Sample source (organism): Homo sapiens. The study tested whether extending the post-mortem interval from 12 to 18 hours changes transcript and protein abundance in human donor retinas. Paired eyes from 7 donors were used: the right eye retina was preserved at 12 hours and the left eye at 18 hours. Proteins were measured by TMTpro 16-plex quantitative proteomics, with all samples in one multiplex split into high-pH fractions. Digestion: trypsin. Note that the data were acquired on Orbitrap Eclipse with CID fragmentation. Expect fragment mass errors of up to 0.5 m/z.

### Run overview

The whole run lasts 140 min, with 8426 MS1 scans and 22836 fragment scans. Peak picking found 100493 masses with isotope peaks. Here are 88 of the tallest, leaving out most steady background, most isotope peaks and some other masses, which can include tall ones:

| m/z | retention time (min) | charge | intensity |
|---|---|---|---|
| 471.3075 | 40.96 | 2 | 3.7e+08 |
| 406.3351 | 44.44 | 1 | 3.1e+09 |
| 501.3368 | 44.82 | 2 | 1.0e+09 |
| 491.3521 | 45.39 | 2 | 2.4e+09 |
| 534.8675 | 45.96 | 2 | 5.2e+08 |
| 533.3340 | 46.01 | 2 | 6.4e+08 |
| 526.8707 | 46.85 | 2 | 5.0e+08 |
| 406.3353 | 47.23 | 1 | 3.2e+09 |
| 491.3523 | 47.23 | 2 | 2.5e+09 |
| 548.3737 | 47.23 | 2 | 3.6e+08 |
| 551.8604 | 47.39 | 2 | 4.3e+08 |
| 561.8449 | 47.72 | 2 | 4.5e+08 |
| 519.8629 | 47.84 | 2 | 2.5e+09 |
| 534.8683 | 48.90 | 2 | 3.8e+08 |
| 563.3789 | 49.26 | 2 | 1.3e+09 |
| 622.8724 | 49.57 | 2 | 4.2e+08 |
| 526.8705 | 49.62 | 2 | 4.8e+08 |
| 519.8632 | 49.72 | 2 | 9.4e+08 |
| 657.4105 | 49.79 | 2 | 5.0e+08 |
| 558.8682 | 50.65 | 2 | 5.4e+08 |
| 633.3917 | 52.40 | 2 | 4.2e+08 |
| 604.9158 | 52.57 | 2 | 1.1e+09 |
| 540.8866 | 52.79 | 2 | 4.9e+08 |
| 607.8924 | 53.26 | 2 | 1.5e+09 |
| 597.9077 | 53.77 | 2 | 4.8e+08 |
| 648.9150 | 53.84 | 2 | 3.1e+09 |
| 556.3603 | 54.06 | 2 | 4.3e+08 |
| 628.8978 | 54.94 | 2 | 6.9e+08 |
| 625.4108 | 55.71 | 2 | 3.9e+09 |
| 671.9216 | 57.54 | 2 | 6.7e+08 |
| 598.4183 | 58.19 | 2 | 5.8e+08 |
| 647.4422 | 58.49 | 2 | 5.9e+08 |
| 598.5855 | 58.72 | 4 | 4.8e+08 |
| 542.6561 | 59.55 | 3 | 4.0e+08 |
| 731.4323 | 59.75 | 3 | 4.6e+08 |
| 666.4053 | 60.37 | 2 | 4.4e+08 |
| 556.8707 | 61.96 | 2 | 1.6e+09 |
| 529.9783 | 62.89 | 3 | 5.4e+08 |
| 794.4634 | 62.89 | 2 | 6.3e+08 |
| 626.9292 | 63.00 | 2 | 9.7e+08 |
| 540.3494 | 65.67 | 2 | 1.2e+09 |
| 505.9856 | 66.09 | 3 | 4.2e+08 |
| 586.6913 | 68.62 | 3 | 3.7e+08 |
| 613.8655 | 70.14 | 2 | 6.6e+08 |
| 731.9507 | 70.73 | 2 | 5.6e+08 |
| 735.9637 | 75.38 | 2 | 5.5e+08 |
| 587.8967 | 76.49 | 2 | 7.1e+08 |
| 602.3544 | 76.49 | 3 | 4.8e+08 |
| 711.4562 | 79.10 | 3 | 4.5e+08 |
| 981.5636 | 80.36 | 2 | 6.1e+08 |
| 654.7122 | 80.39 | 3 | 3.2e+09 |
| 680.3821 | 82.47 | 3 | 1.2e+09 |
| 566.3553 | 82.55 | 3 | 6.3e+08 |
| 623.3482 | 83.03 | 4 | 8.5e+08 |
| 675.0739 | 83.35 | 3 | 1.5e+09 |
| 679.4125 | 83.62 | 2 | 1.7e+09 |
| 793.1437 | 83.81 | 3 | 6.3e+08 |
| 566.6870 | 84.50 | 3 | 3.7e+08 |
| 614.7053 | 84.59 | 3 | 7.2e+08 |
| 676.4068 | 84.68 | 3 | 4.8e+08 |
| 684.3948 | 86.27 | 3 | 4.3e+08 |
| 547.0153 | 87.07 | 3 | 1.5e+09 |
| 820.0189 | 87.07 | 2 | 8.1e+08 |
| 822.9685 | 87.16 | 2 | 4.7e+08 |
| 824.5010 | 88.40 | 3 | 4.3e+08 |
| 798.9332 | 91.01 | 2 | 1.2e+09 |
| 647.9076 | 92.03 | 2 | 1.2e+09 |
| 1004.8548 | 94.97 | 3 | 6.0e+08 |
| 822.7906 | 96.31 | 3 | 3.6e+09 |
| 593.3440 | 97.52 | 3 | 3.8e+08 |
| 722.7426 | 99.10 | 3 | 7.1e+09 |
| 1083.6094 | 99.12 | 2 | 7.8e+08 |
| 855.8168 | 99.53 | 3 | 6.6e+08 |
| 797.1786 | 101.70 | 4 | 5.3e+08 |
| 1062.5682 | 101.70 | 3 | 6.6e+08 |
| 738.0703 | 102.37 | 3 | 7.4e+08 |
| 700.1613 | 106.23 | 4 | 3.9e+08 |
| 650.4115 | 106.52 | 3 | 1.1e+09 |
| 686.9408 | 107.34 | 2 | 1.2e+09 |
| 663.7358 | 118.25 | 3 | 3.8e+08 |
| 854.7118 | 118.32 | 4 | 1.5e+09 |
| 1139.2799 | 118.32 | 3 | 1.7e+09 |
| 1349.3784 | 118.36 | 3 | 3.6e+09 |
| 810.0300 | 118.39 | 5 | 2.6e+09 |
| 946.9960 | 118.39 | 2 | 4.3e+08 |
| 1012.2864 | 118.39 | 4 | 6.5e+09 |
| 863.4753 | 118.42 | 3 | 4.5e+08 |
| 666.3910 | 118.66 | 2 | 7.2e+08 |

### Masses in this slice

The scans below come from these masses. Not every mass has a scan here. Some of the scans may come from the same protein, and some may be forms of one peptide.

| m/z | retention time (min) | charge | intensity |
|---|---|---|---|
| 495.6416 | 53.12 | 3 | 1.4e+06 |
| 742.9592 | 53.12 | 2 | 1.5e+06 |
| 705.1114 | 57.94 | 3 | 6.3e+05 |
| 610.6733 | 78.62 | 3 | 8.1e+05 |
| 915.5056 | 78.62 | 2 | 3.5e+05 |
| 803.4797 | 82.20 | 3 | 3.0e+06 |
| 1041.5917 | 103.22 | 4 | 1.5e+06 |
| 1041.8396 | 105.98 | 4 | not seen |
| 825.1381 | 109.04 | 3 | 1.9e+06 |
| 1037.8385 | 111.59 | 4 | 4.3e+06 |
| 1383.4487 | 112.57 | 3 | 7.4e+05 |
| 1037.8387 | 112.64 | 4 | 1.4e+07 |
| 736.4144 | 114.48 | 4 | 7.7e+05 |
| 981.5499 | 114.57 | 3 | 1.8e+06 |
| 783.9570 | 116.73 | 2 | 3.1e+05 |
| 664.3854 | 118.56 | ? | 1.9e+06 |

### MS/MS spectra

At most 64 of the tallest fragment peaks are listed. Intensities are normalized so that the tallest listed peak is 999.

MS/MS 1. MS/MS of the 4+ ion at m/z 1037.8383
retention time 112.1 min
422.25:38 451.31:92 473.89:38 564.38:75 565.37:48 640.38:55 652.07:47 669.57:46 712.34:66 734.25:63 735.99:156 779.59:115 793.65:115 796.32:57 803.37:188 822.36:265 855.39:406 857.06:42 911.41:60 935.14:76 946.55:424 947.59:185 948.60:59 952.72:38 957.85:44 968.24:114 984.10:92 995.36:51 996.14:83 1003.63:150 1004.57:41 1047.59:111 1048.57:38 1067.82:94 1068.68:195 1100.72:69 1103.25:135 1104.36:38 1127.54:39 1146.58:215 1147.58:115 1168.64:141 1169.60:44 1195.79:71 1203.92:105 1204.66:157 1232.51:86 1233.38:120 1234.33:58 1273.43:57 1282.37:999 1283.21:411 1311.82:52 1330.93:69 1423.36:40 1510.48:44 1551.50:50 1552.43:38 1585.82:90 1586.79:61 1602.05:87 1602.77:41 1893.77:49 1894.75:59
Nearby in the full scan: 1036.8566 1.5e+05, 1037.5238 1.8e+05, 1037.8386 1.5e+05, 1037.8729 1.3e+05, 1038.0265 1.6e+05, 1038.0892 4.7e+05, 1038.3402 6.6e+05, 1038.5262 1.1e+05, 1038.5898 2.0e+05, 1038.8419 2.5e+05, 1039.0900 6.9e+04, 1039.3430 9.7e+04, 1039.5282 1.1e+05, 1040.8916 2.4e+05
Best hit: [+304.2071]-LLLADENGHVGGLN[+0.9840]LLAAGAMAGVPAASLVTPADVIK[+304.2071] (toss-up, 45%); or [+304.2071]-LLLADEN[+0.9840]GHVGGLNLLAAGAMAGVPAASLVTPADVIK[+304.2071] (toss-up, 40%); or something unlisted (long shot, 15%)
From: Electrogenic aspartate/glutamate antiporter SLC25A12, mitochondrial (SLC25A12, O75746)
Matched peaks, taking the likeliest candidate: 1282.37: b24(2+), 946.55: y6, 855.39: b14(2+), 1146.58: y8, 947.59: y6 13C, 1003.63: b17(2+), 1168.64: b21(2+), 1103.25: b20(2+), 1147.58: y8 13C, 793.65: y13(2+), 968.24: b16(2+), 1047.59: y7, 1203.92: b22(2+), 1067.82: b19(2+), 451.31: y1, 1585.82: y13, 1602.05: b31(2+), 1232.51: b23(2+), 564.38: y2, 1330.93: b25(2+), 712.34: b11(2+), 1586.79: y13 13C, 911.41: b15(2+), 1551.50: b30(2+), 473.89: y6(2+), 1048.57: y7 13C

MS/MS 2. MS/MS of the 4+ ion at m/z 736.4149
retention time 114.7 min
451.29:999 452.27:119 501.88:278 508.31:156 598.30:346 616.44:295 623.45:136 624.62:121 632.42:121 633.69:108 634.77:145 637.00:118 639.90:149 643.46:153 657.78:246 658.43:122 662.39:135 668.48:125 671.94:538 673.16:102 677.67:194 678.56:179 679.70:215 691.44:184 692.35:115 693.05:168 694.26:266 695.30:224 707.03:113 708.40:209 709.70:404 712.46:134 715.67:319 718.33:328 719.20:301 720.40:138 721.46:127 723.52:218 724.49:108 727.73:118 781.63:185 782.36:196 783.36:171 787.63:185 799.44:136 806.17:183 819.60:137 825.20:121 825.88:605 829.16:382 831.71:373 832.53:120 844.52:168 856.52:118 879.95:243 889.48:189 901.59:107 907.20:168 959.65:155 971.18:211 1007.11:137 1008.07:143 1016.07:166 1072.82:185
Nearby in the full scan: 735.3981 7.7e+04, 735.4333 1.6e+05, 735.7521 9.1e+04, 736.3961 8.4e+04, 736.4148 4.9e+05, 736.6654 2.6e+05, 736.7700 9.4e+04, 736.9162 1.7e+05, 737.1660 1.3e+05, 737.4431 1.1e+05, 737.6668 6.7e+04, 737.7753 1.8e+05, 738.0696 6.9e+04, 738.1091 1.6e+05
Best hit: [+304.2071]-DVIEQLQTTQTIQDILSNFK[+304.2071] (near certain, 99%)
From: TAF5-like RNA polymerase II p300/CBP-associated factor-associated factor 65 kDa subunit 5L (TAF5L, O75529)
Matched peaks: 451.29: y1, 829.16: b12-H2O(2+), 598.30: y2, 971.18: y14(2+), 889.48: b5, 1072.82: b16(2+), 781.63: b11(2+), 806.17: y11(2+), 907.20: y13(2+), 1016.07: b15(2+), 959.65: b14(2+), 799.44: y4, 712.46: y3, 632.42: b3, 452.27: y1 13C, 856.52: y12(2+)

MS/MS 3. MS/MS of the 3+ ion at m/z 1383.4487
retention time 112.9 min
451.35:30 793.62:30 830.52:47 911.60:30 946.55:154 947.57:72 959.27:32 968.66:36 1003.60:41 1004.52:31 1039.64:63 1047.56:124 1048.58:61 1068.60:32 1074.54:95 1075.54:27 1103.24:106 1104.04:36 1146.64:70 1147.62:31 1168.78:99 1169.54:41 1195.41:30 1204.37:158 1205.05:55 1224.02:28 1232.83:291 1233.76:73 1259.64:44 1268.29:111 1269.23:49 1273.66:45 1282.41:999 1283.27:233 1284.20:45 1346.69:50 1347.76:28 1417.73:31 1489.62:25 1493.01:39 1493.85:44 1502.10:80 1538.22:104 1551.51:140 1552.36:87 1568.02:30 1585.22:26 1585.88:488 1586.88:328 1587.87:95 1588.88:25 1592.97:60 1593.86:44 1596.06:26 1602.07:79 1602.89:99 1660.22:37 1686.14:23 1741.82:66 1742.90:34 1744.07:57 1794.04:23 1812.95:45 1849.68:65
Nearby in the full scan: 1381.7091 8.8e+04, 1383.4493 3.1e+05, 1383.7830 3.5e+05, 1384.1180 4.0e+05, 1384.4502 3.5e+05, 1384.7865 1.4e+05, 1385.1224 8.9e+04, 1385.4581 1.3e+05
Best hit: [+304.2071]-LLLADEN[+0.9840]GHVGGLNLLAAGAMAGVPAASLVTPADVIK[+304.2071] (very likely, 85%); or [+304.2071]-LLLADENGHVGGLN[+0.9840]LLAAGAMAGVPAASLVTPADVIK[+304.2071] (long shot, 5%)
From: Electrogenic aspartate/glutamate antiporter SLC25A12, mitochondrial (SLC25A12, O75746)
Matched peaks, taking the likeliest candidate: 1282.41: b24(2+), 1585.88: y13, 1586.88: y13 13C, 1232.83: b23(2+), 1204.37: b22(2+), 946.55: y6, 1551.51: b30(2+), 1047.56: y7, 1103.24: b20(2+), 1538.22: y30(2+), 1168.78: b21(2+), 1074.54: b7, 1502.10: b29(2+), 947.57: y6 13C, 1146.64: y8, 1849.68: b36(2+), 1048.58: y7 13C, 1346.69: y10, 830.52: b5, 1812.95: y16, 1259.64: y9, 1003.60: b17(2+), 1417.73: y11, 1147.62: y8 13C, 451.35: y1, 793.62: y13(2+), 911.60: b15(2+), 1347.76: y10 13C, 1075.54: b7 13C

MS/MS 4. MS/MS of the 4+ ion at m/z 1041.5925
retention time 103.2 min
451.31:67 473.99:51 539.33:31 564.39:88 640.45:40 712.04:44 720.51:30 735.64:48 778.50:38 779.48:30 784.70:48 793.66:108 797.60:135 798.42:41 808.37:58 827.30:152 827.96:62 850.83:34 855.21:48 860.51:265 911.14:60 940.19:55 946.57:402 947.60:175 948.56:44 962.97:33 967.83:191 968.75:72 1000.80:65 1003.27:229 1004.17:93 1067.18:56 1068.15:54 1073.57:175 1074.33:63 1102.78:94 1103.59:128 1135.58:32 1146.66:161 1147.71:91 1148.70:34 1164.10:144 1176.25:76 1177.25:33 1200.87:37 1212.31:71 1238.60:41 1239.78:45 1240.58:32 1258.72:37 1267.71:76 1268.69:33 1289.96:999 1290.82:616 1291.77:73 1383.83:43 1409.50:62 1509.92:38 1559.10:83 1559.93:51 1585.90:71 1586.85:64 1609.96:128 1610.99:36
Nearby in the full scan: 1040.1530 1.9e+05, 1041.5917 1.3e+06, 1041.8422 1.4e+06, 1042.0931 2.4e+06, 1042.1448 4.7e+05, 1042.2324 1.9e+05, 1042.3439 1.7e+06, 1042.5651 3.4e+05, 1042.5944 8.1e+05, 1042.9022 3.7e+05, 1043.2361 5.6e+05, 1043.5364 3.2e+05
Against scan 3, the neutral mass is about 15.02 Da heavier. Shared peaks include scan 3's b15(2+), b17(2+), b20(2+), y1, y6, y8, y13 and y13(2+). Moved by the same mass, divided by the ion's charge: that scan's b21(2+) to 1176.25, b24(2+) to 1289.96, b30(2+) to 1559.10.
Best hit: [+304.2071]-LLLADENGHVGGLNLLAAGAM[+15.9949]AGVPAASLVTPADVIK[+304.2071] (near certain, 99%)
From: Electrogenic aspartate/glutamate antiporter SLC25A12, mitochondrial (SLC25A12, O75746)
Matched peaks: 1289.96: b24(2+), 946.57: y6, 1003.27: b17(2+), 967.83: b16(2+), 947.60: y6 13C, 1073.57: b7, 1146.66: y8, 797.60: b13(2+), 793.66: y13(2+), 1102.78: b20(2+), 1147.71: y8 13C, 564.39: y2, 1559.10: b30(2+), 1267.71: b9, 1176.25: b21(2+), 1585.90: y13, 451.31: y1, 1586.85: y13 13C, 911.14: b15(2+), 1067.18: b19(2+), 778.50: y4, 1268.69: b9 13C

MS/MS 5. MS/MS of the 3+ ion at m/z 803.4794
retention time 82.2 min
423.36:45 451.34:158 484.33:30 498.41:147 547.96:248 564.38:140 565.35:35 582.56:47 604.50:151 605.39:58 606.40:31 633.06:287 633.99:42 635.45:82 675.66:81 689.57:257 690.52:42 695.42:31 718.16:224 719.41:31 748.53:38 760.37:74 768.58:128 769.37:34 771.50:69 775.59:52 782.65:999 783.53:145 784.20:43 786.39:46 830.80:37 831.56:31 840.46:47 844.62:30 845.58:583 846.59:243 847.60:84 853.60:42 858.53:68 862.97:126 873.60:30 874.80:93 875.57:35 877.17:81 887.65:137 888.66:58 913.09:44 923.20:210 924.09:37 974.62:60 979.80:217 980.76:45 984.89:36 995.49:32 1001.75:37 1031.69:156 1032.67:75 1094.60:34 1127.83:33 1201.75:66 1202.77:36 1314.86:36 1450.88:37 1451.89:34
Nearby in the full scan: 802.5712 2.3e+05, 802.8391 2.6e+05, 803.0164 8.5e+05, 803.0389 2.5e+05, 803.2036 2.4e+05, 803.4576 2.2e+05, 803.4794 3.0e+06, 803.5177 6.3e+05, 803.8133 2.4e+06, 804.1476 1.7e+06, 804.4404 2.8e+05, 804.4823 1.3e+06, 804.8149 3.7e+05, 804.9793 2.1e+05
Best hit: [+304.2071]-QVYYHVLGLGEPLALK[+304.2071] (near certain, 99%)
From: Nurim (NRM, Q8IXM6)
Matched peaks: 782.65: b11(2+), 845.58: y5, 633.06: b8(2+), 689.57: b9(2+), 547.96: b6(2+), 846.59: y5 13C, 718.16: b10(2+), 979.80: b15(2+) or y15-H2O(2+), 923.20: b14(2+), 451.34: y1, 1031.69: y7, 604.50: b7(2+), 498.41: b5(2+), 564.38: y2, 887.65: b13(2+), 635.45: y3, 1032.67: y7 13C, 858.53: b4, 1201.75: y9, 974.62: y6, 840.46: b4-H2O, 423.36: y5(2+), 748.53: y4, 1314.86: y10, 1202.77: y9 13C, 565.35: y2 13C, 1094.60: b6, 995.49: b5, 695.42: b3

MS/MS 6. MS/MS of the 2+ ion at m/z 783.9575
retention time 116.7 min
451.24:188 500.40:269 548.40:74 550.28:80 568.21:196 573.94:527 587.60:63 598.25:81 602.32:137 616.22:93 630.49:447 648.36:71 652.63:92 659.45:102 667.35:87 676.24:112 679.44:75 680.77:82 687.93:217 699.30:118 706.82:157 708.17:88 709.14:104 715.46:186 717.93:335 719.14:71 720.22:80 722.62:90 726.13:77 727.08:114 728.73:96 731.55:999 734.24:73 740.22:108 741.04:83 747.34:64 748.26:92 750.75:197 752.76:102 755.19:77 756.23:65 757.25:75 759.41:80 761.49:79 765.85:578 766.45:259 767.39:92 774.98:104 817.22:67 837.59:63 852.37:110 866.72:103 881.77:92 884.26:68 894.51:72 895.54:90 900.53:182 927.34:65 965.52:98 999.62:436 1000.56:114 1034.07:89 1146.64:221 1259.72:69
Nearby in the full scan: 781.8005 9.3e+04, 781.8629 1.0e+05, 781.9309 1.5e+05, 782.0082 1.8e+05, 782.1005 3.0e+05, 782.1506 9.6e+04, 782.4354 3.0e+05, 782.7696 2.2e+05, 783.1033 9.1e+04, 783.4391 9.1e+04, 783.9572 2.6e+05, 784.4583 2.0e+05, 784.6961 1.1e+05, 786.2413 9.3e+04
Best hit: [+304.2071]-LALLGQVFLDSS (near certain, 99%)
From: ER degradation-enhancing alpha-mannosidase-like protein 2 (EDEM2, Q9BV94)
Matched peaks: 999.62: b7, 1146.64: b8, 568.21: y5, 715.46: b4, 900.53: b6, 602.32: b3, 1000.56: b7 13C, 852.37: y8, 774.98: precursor-H2O(2+), 965.52: y9, 667.35: y6, 1259.72: b9

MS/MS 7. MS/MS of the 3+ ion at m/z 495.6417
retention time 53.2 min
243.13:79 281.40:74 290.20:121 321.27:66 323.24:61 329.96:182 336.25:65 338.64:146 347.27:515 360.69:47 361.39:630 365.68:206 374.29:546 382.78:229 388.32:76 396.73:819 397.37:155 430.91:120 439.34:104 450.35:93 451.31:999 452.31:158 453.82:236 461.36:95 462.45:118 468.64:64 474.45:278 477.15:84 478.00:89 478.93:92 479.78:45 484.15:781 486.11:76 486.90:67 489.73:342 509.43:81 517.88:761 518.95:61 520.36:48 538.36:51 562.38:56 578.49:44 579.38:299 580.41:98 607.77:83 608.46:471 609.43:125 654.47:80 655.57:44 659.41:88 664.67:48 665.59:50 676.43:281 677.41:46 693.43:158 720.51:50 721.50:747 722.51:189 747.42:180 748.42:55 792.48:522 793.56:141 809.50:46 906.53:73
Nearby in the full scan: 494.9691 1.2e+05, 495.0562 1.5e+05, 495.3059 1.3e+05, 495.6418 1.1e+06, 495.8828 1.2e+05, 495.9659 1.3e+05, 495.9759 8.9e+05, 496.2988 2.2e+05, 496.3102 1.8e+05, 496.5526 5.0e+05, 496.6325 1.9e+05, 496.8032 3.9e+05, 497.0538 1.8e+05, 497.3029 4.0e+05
Best hit: [+304.2071]-GVFLANQK[+304.2071] (near certain, 99%)
From: VPS10 domain-containing receptor SorCS2 (SORCS2, Q96PQ0)
Matched peaks: 451.31: y1, 396.73: b5(2+), 517.88: b7(2+), 721.50: b4, 361.39: b4(2+), 792.48: b5, 347.27: y3(2+), 608.46: b3, 489.73: precursor-H2O(3+), 579.38: y2, 676.43: y3-NH3, 453.82: b6(2+), 382.78: y4(2+), 722.51: b4 13C, 747.42: y4-NH3, 452.31: y1 13C, 693.43: y3, 793.56: b5 13C, 609.43: b3 13C, 290.20: y2(2+), 439.34: y5(2+), 461.36: b2, 906.53: b6, 748.42: y4-NH3 13C, 677.41: y3-NH3 13C

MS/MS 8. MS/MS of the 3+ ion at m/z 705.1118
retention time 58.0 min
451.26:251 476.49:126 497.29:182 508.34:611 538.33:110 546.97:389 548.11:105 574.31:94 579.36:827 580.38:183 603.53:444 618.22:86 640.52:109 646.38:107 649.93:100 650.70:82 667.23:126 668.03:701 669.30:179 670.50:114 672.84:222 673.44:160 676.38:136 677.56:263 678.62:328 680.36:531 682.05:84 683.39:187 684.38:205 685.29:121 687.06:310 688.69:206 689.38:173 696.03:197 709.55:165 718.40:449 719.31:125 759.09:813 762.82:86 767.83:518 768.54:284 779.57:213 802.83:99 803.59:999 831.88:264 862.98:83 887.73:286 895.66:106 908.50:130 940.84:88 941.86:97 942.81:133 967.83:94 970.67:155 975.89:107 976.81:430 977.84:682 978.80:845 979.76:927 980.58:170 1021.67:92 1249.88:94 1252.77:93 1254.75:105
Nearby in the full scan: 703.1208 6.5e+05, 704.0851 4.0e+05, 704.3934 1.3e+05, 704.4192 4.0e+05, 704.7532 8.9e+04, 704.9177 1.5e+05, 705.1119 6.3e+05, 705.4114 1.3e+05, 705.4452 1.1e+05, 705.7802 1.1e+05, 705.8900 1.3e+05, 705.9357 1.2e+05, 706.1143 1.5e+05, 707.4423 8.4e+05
Best hit: [+304.2071]-K[+304.2071]QQVLETVAGK[+304.2071] (near certain, 99%)
From: Vascular endothelial growth factor receptor 1 (FLT1, P17948)
Matched peaks: 803.59: b9(2+), 579.36: y3, 759.09: b8-H2O(2+), 668.03: b6(2+), 508.34: y2, 767.83: b8(2+), 718.40: b7(2+), 603.53: b5(2+), 546.97: b4(2+), 678.62: y4, 831.88: b10(2+), 451.26: y1, 779.57: y5, 580.38: y3 13C, 497.29: b3(2+), 689.38: y10(2+), 709.55: a1 or b7-H2O(2+), 908.50: y6, 1021.67: y7

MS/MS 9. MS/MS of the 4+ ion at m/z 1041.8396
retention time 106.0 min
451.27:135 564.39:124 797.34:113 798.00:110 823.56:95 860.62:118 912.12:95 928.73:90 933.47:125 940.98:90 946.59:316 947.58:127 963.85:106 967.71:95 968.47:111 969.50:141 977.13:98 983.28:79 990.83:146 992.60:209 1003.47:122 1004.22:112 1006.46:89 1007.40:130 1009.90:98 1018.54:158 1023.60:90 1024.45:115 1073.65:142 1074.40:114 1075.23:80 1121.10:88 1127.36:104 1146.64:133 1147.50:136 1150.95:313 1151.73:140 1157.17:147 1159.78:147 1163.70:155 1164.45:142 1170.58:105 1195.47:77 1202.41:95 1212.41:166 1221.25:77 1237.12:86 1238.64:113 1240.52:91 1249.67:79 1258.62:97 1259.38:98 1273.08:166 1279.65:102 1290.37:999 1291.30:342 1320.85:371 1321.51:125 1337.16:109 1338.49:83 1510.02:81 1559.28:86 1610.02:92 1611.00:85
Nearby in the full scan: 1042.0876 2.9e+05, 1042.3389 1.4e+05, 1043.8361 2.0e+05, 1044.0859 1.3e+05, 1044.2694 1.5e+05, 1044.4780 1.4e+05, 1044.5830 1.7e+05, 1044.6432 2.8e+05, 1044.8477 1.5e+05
Relative to scan 4, this peptide measures about 0.99 Da heavier. Shared peaks include that scan's b13(2+), b17(2+), b24(2+), b30(2+), y1, y2, y6 and y8.
Best hit: [+304.2071]-LLLADEN[+0.9840]GHVGGLNLLAAGAM[+15.9949]AGVPAASLVTPADVIK[+304.2071] (toss-up, 55%); or [+304.2071]-LLLADENGHVGGLN[+0.9840]LLAAGAM[+15.9949]AGVPAASLVTPADVIK[+304.2071] (long shot, 10%); or something unlisted (long shot, 35%)
From: Electrogenic aspartate/glutamate antiporter SLC25A12, mitochondrial (SLC25A12, O75746), if the peptide is right
Matched peaks, taking the likeliest candidate: 1290.37: b24(2+), 946.59: y6, 1150.95: y33(3+), 451.27: y1, 1146.64: y8, 947.58: y6 13C, 564.39: y2, 1003.47: b17(2+), 1074.40: b7, 798.00: b13(2+), 1610.02: b31(2+), 1240.52: b23(2+) or a9, 1559.28: b30(2+), 1510.02: b29(2+), 1075.23: b7 13C, 1249.67: y36(3+)

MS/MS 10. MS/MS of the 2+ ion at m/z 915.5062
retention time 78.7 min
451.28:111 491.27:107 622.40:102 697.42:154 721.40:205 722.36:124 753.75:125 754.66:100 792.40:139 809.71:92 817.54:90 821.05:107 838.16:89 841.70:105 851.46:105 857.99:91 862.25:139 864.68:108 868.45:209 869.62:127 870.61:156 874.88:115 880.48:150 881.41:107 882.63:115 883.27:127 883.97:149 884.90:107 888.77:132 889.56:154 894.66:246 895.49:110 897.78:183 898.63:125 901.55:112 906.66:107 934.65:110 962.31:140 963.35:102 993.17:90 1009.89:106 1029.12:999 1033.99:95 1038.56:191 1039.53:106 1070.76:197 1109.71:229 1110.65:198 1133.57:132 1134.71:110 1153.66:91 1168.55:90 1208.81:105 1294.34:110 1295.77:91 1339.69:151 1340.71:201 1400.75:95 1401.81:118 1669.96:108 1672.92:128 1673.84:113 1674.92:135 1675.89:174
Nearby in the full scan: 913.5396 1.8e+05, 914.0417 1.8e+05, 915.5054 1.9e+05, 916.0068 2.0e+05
Best hit: [+304.2071]-WMVAGLGNPGLPGTR (near certain, 99%)
From: Peptidyl-tRNA hydrolase (PTRH1, Q86Y79)
Matched peaks: 1109.71: y12, 868.45: y9, 721.40: b3, 1110.65: y12 13C, 1038.56: y11, 697.42: y7, 1339.69: y14, 792.40: b4, 1133.57: b8, 869.62: y9 13C, 722.36: b3 13C, 1134.71: b8 13C, 906.66: precursor-H2O(2+), 491.27: b1, 1039.53: y11 13C, 851.46: y9-NH3, 1208.81: y13, 622.40: b2, 1400.75: b11

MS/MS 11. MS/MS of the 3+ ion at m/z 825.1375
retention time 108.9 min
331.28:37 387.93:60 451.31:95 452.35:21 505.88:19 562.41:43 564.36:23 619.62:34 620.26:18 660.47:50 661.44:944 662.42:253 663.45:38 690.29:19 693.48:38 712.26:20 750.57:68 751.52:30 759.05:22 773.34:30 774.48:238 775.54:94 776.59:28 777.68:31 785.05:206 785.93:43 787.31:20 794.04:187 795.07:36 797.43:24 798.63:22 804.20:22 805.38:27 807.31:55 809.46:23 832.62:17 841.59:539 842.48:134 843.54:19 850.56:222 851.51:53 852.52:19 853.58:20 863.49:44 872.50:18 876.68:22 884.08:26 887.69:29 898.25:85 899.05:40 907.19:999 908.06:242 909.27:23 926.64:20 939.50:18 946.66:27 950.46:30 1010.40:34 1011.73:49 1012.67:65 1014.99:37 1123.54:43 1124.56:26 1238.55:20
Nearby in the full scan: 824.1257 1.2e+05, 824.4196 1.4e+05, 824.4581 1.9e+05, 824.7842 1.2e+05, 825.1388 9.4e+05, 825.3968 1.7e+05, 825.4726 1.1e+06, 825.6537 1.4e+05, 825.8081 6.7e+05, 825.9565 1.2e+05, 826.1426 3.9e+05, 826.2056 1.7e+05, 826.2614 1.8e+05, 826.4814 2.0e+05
Best hit: [+304.2071]-QEGPFFLDFNSIIPIK[+304.2071] (near certain, 99%)
From: Calpain-7 (CAPN7, Q9Y6W3)
Matched peaks: 907.19: b13(2+), 661.44: y3, 841.59: b12-H2O(2+), 662.42: y3 13C, 774.48: y4, 850.56: b12(2+), 785.05: b11-H2O(2+), 794.04: b11(2+), 451.31: y1, 775.54: y4 13C, 898.25: b13-H2O(2+), 750.57: b10(2+), 863.49: b5, 1123.54: b7, 693.48: b9(2+), 331.28: y3(2+), 887.69: y5, 1124.56: b7 13C, 564.36: y2, 452.35: y1 13C, 1238.55: b8

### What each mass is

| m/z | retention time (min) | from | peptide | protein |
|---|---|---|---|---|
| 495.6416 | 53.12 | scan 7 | [+304.2071]-GVFLANQK[+304.2071] | SORCS2 |
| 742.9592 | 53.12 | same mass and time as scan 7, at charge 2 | [+304.2071]-GVFLANQK[+304.2071] | SORCS2 |
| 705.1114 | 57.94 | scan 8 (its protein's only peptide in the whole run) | [+304.2071]-K[+304.2071]QQVLETVAGK[+304.2071] | FLT1 (rests on one peptide) |
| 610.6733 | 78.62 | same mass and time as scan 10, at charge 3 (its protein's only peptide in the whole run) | [+304.2071]-WMVAGLGNPGLPGTR | PTRH1 (rests on one peptide) |
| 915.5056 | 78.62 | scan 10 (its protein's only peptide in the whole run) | [+304.2071]-WMVAGLGNPGLPGTR | PTRH1 (rests on one peptide) |
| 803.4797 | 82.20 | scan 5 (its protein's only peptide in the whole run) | [+304.2071]-QVYYHVLGLGEPLALK[+304.2071] | NRM (rests on one peptide) |
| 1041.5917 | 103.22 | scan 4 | [+304.2071]-LLLADENGHVGGLNLLAAGAM[+15.9949]AGVPAASLVTPADVIK[+304.2071] | SLC25A12 |
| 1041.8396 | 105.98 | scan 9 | [+304.2071]-LLLADEN[+0.9840]GHVGGLNLLAAGAM[+15.9949]AGVPAASLVTPADVIK[+304.2071] (uncertain) | SLC25A12, if the peptide is right |
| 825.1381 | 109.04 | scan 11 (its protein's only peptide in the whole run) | [+304.2071]-QEGPFFLDFNSIIPIK[+304.2071] | CAPN7 (rests on one peptide) |
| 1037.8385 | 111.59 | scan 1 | [+304.2071]-LLLADENGHVGGLN[+0.9840]LLAAGAMAGVPAASLVTPADVIK[+304.2071] (site uncertain) | SLC25A12 |
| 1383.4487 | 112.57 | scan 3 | [+304.2071]-LLLADEN[+0.9840]GHVGGLNLLAAGAMAGVPAASLVTPADVIK[+304.2071] (site uncertain) | SLC25A12 |
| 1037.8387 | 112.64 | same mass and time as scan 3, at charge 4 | [+304.2071]-LLLADEN[+0.9840]GHVGGLNLLAAGAMAGVPAASLVTPADVIK[+304.2071] (site uncertain) | SLC25A12 |
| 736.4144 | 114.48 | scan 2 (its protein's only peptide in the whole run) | [+304.2071]-DVIEQLQTTQTIQDILSNFK[+304.2071] | TAF5L (rests on one peptide) |
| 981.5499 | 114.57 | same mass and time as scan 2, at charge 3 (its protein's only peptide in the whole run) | [+304.2071]-DVIEQLQTTQTIQDILSNFK[+304.2071] | TAF5L (rests on one peptide) |
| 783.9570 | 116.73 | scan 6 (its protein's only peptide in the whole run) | [+304.2071]-LALLGQVFLDSS | EDEM2 (rests on one peptide) |
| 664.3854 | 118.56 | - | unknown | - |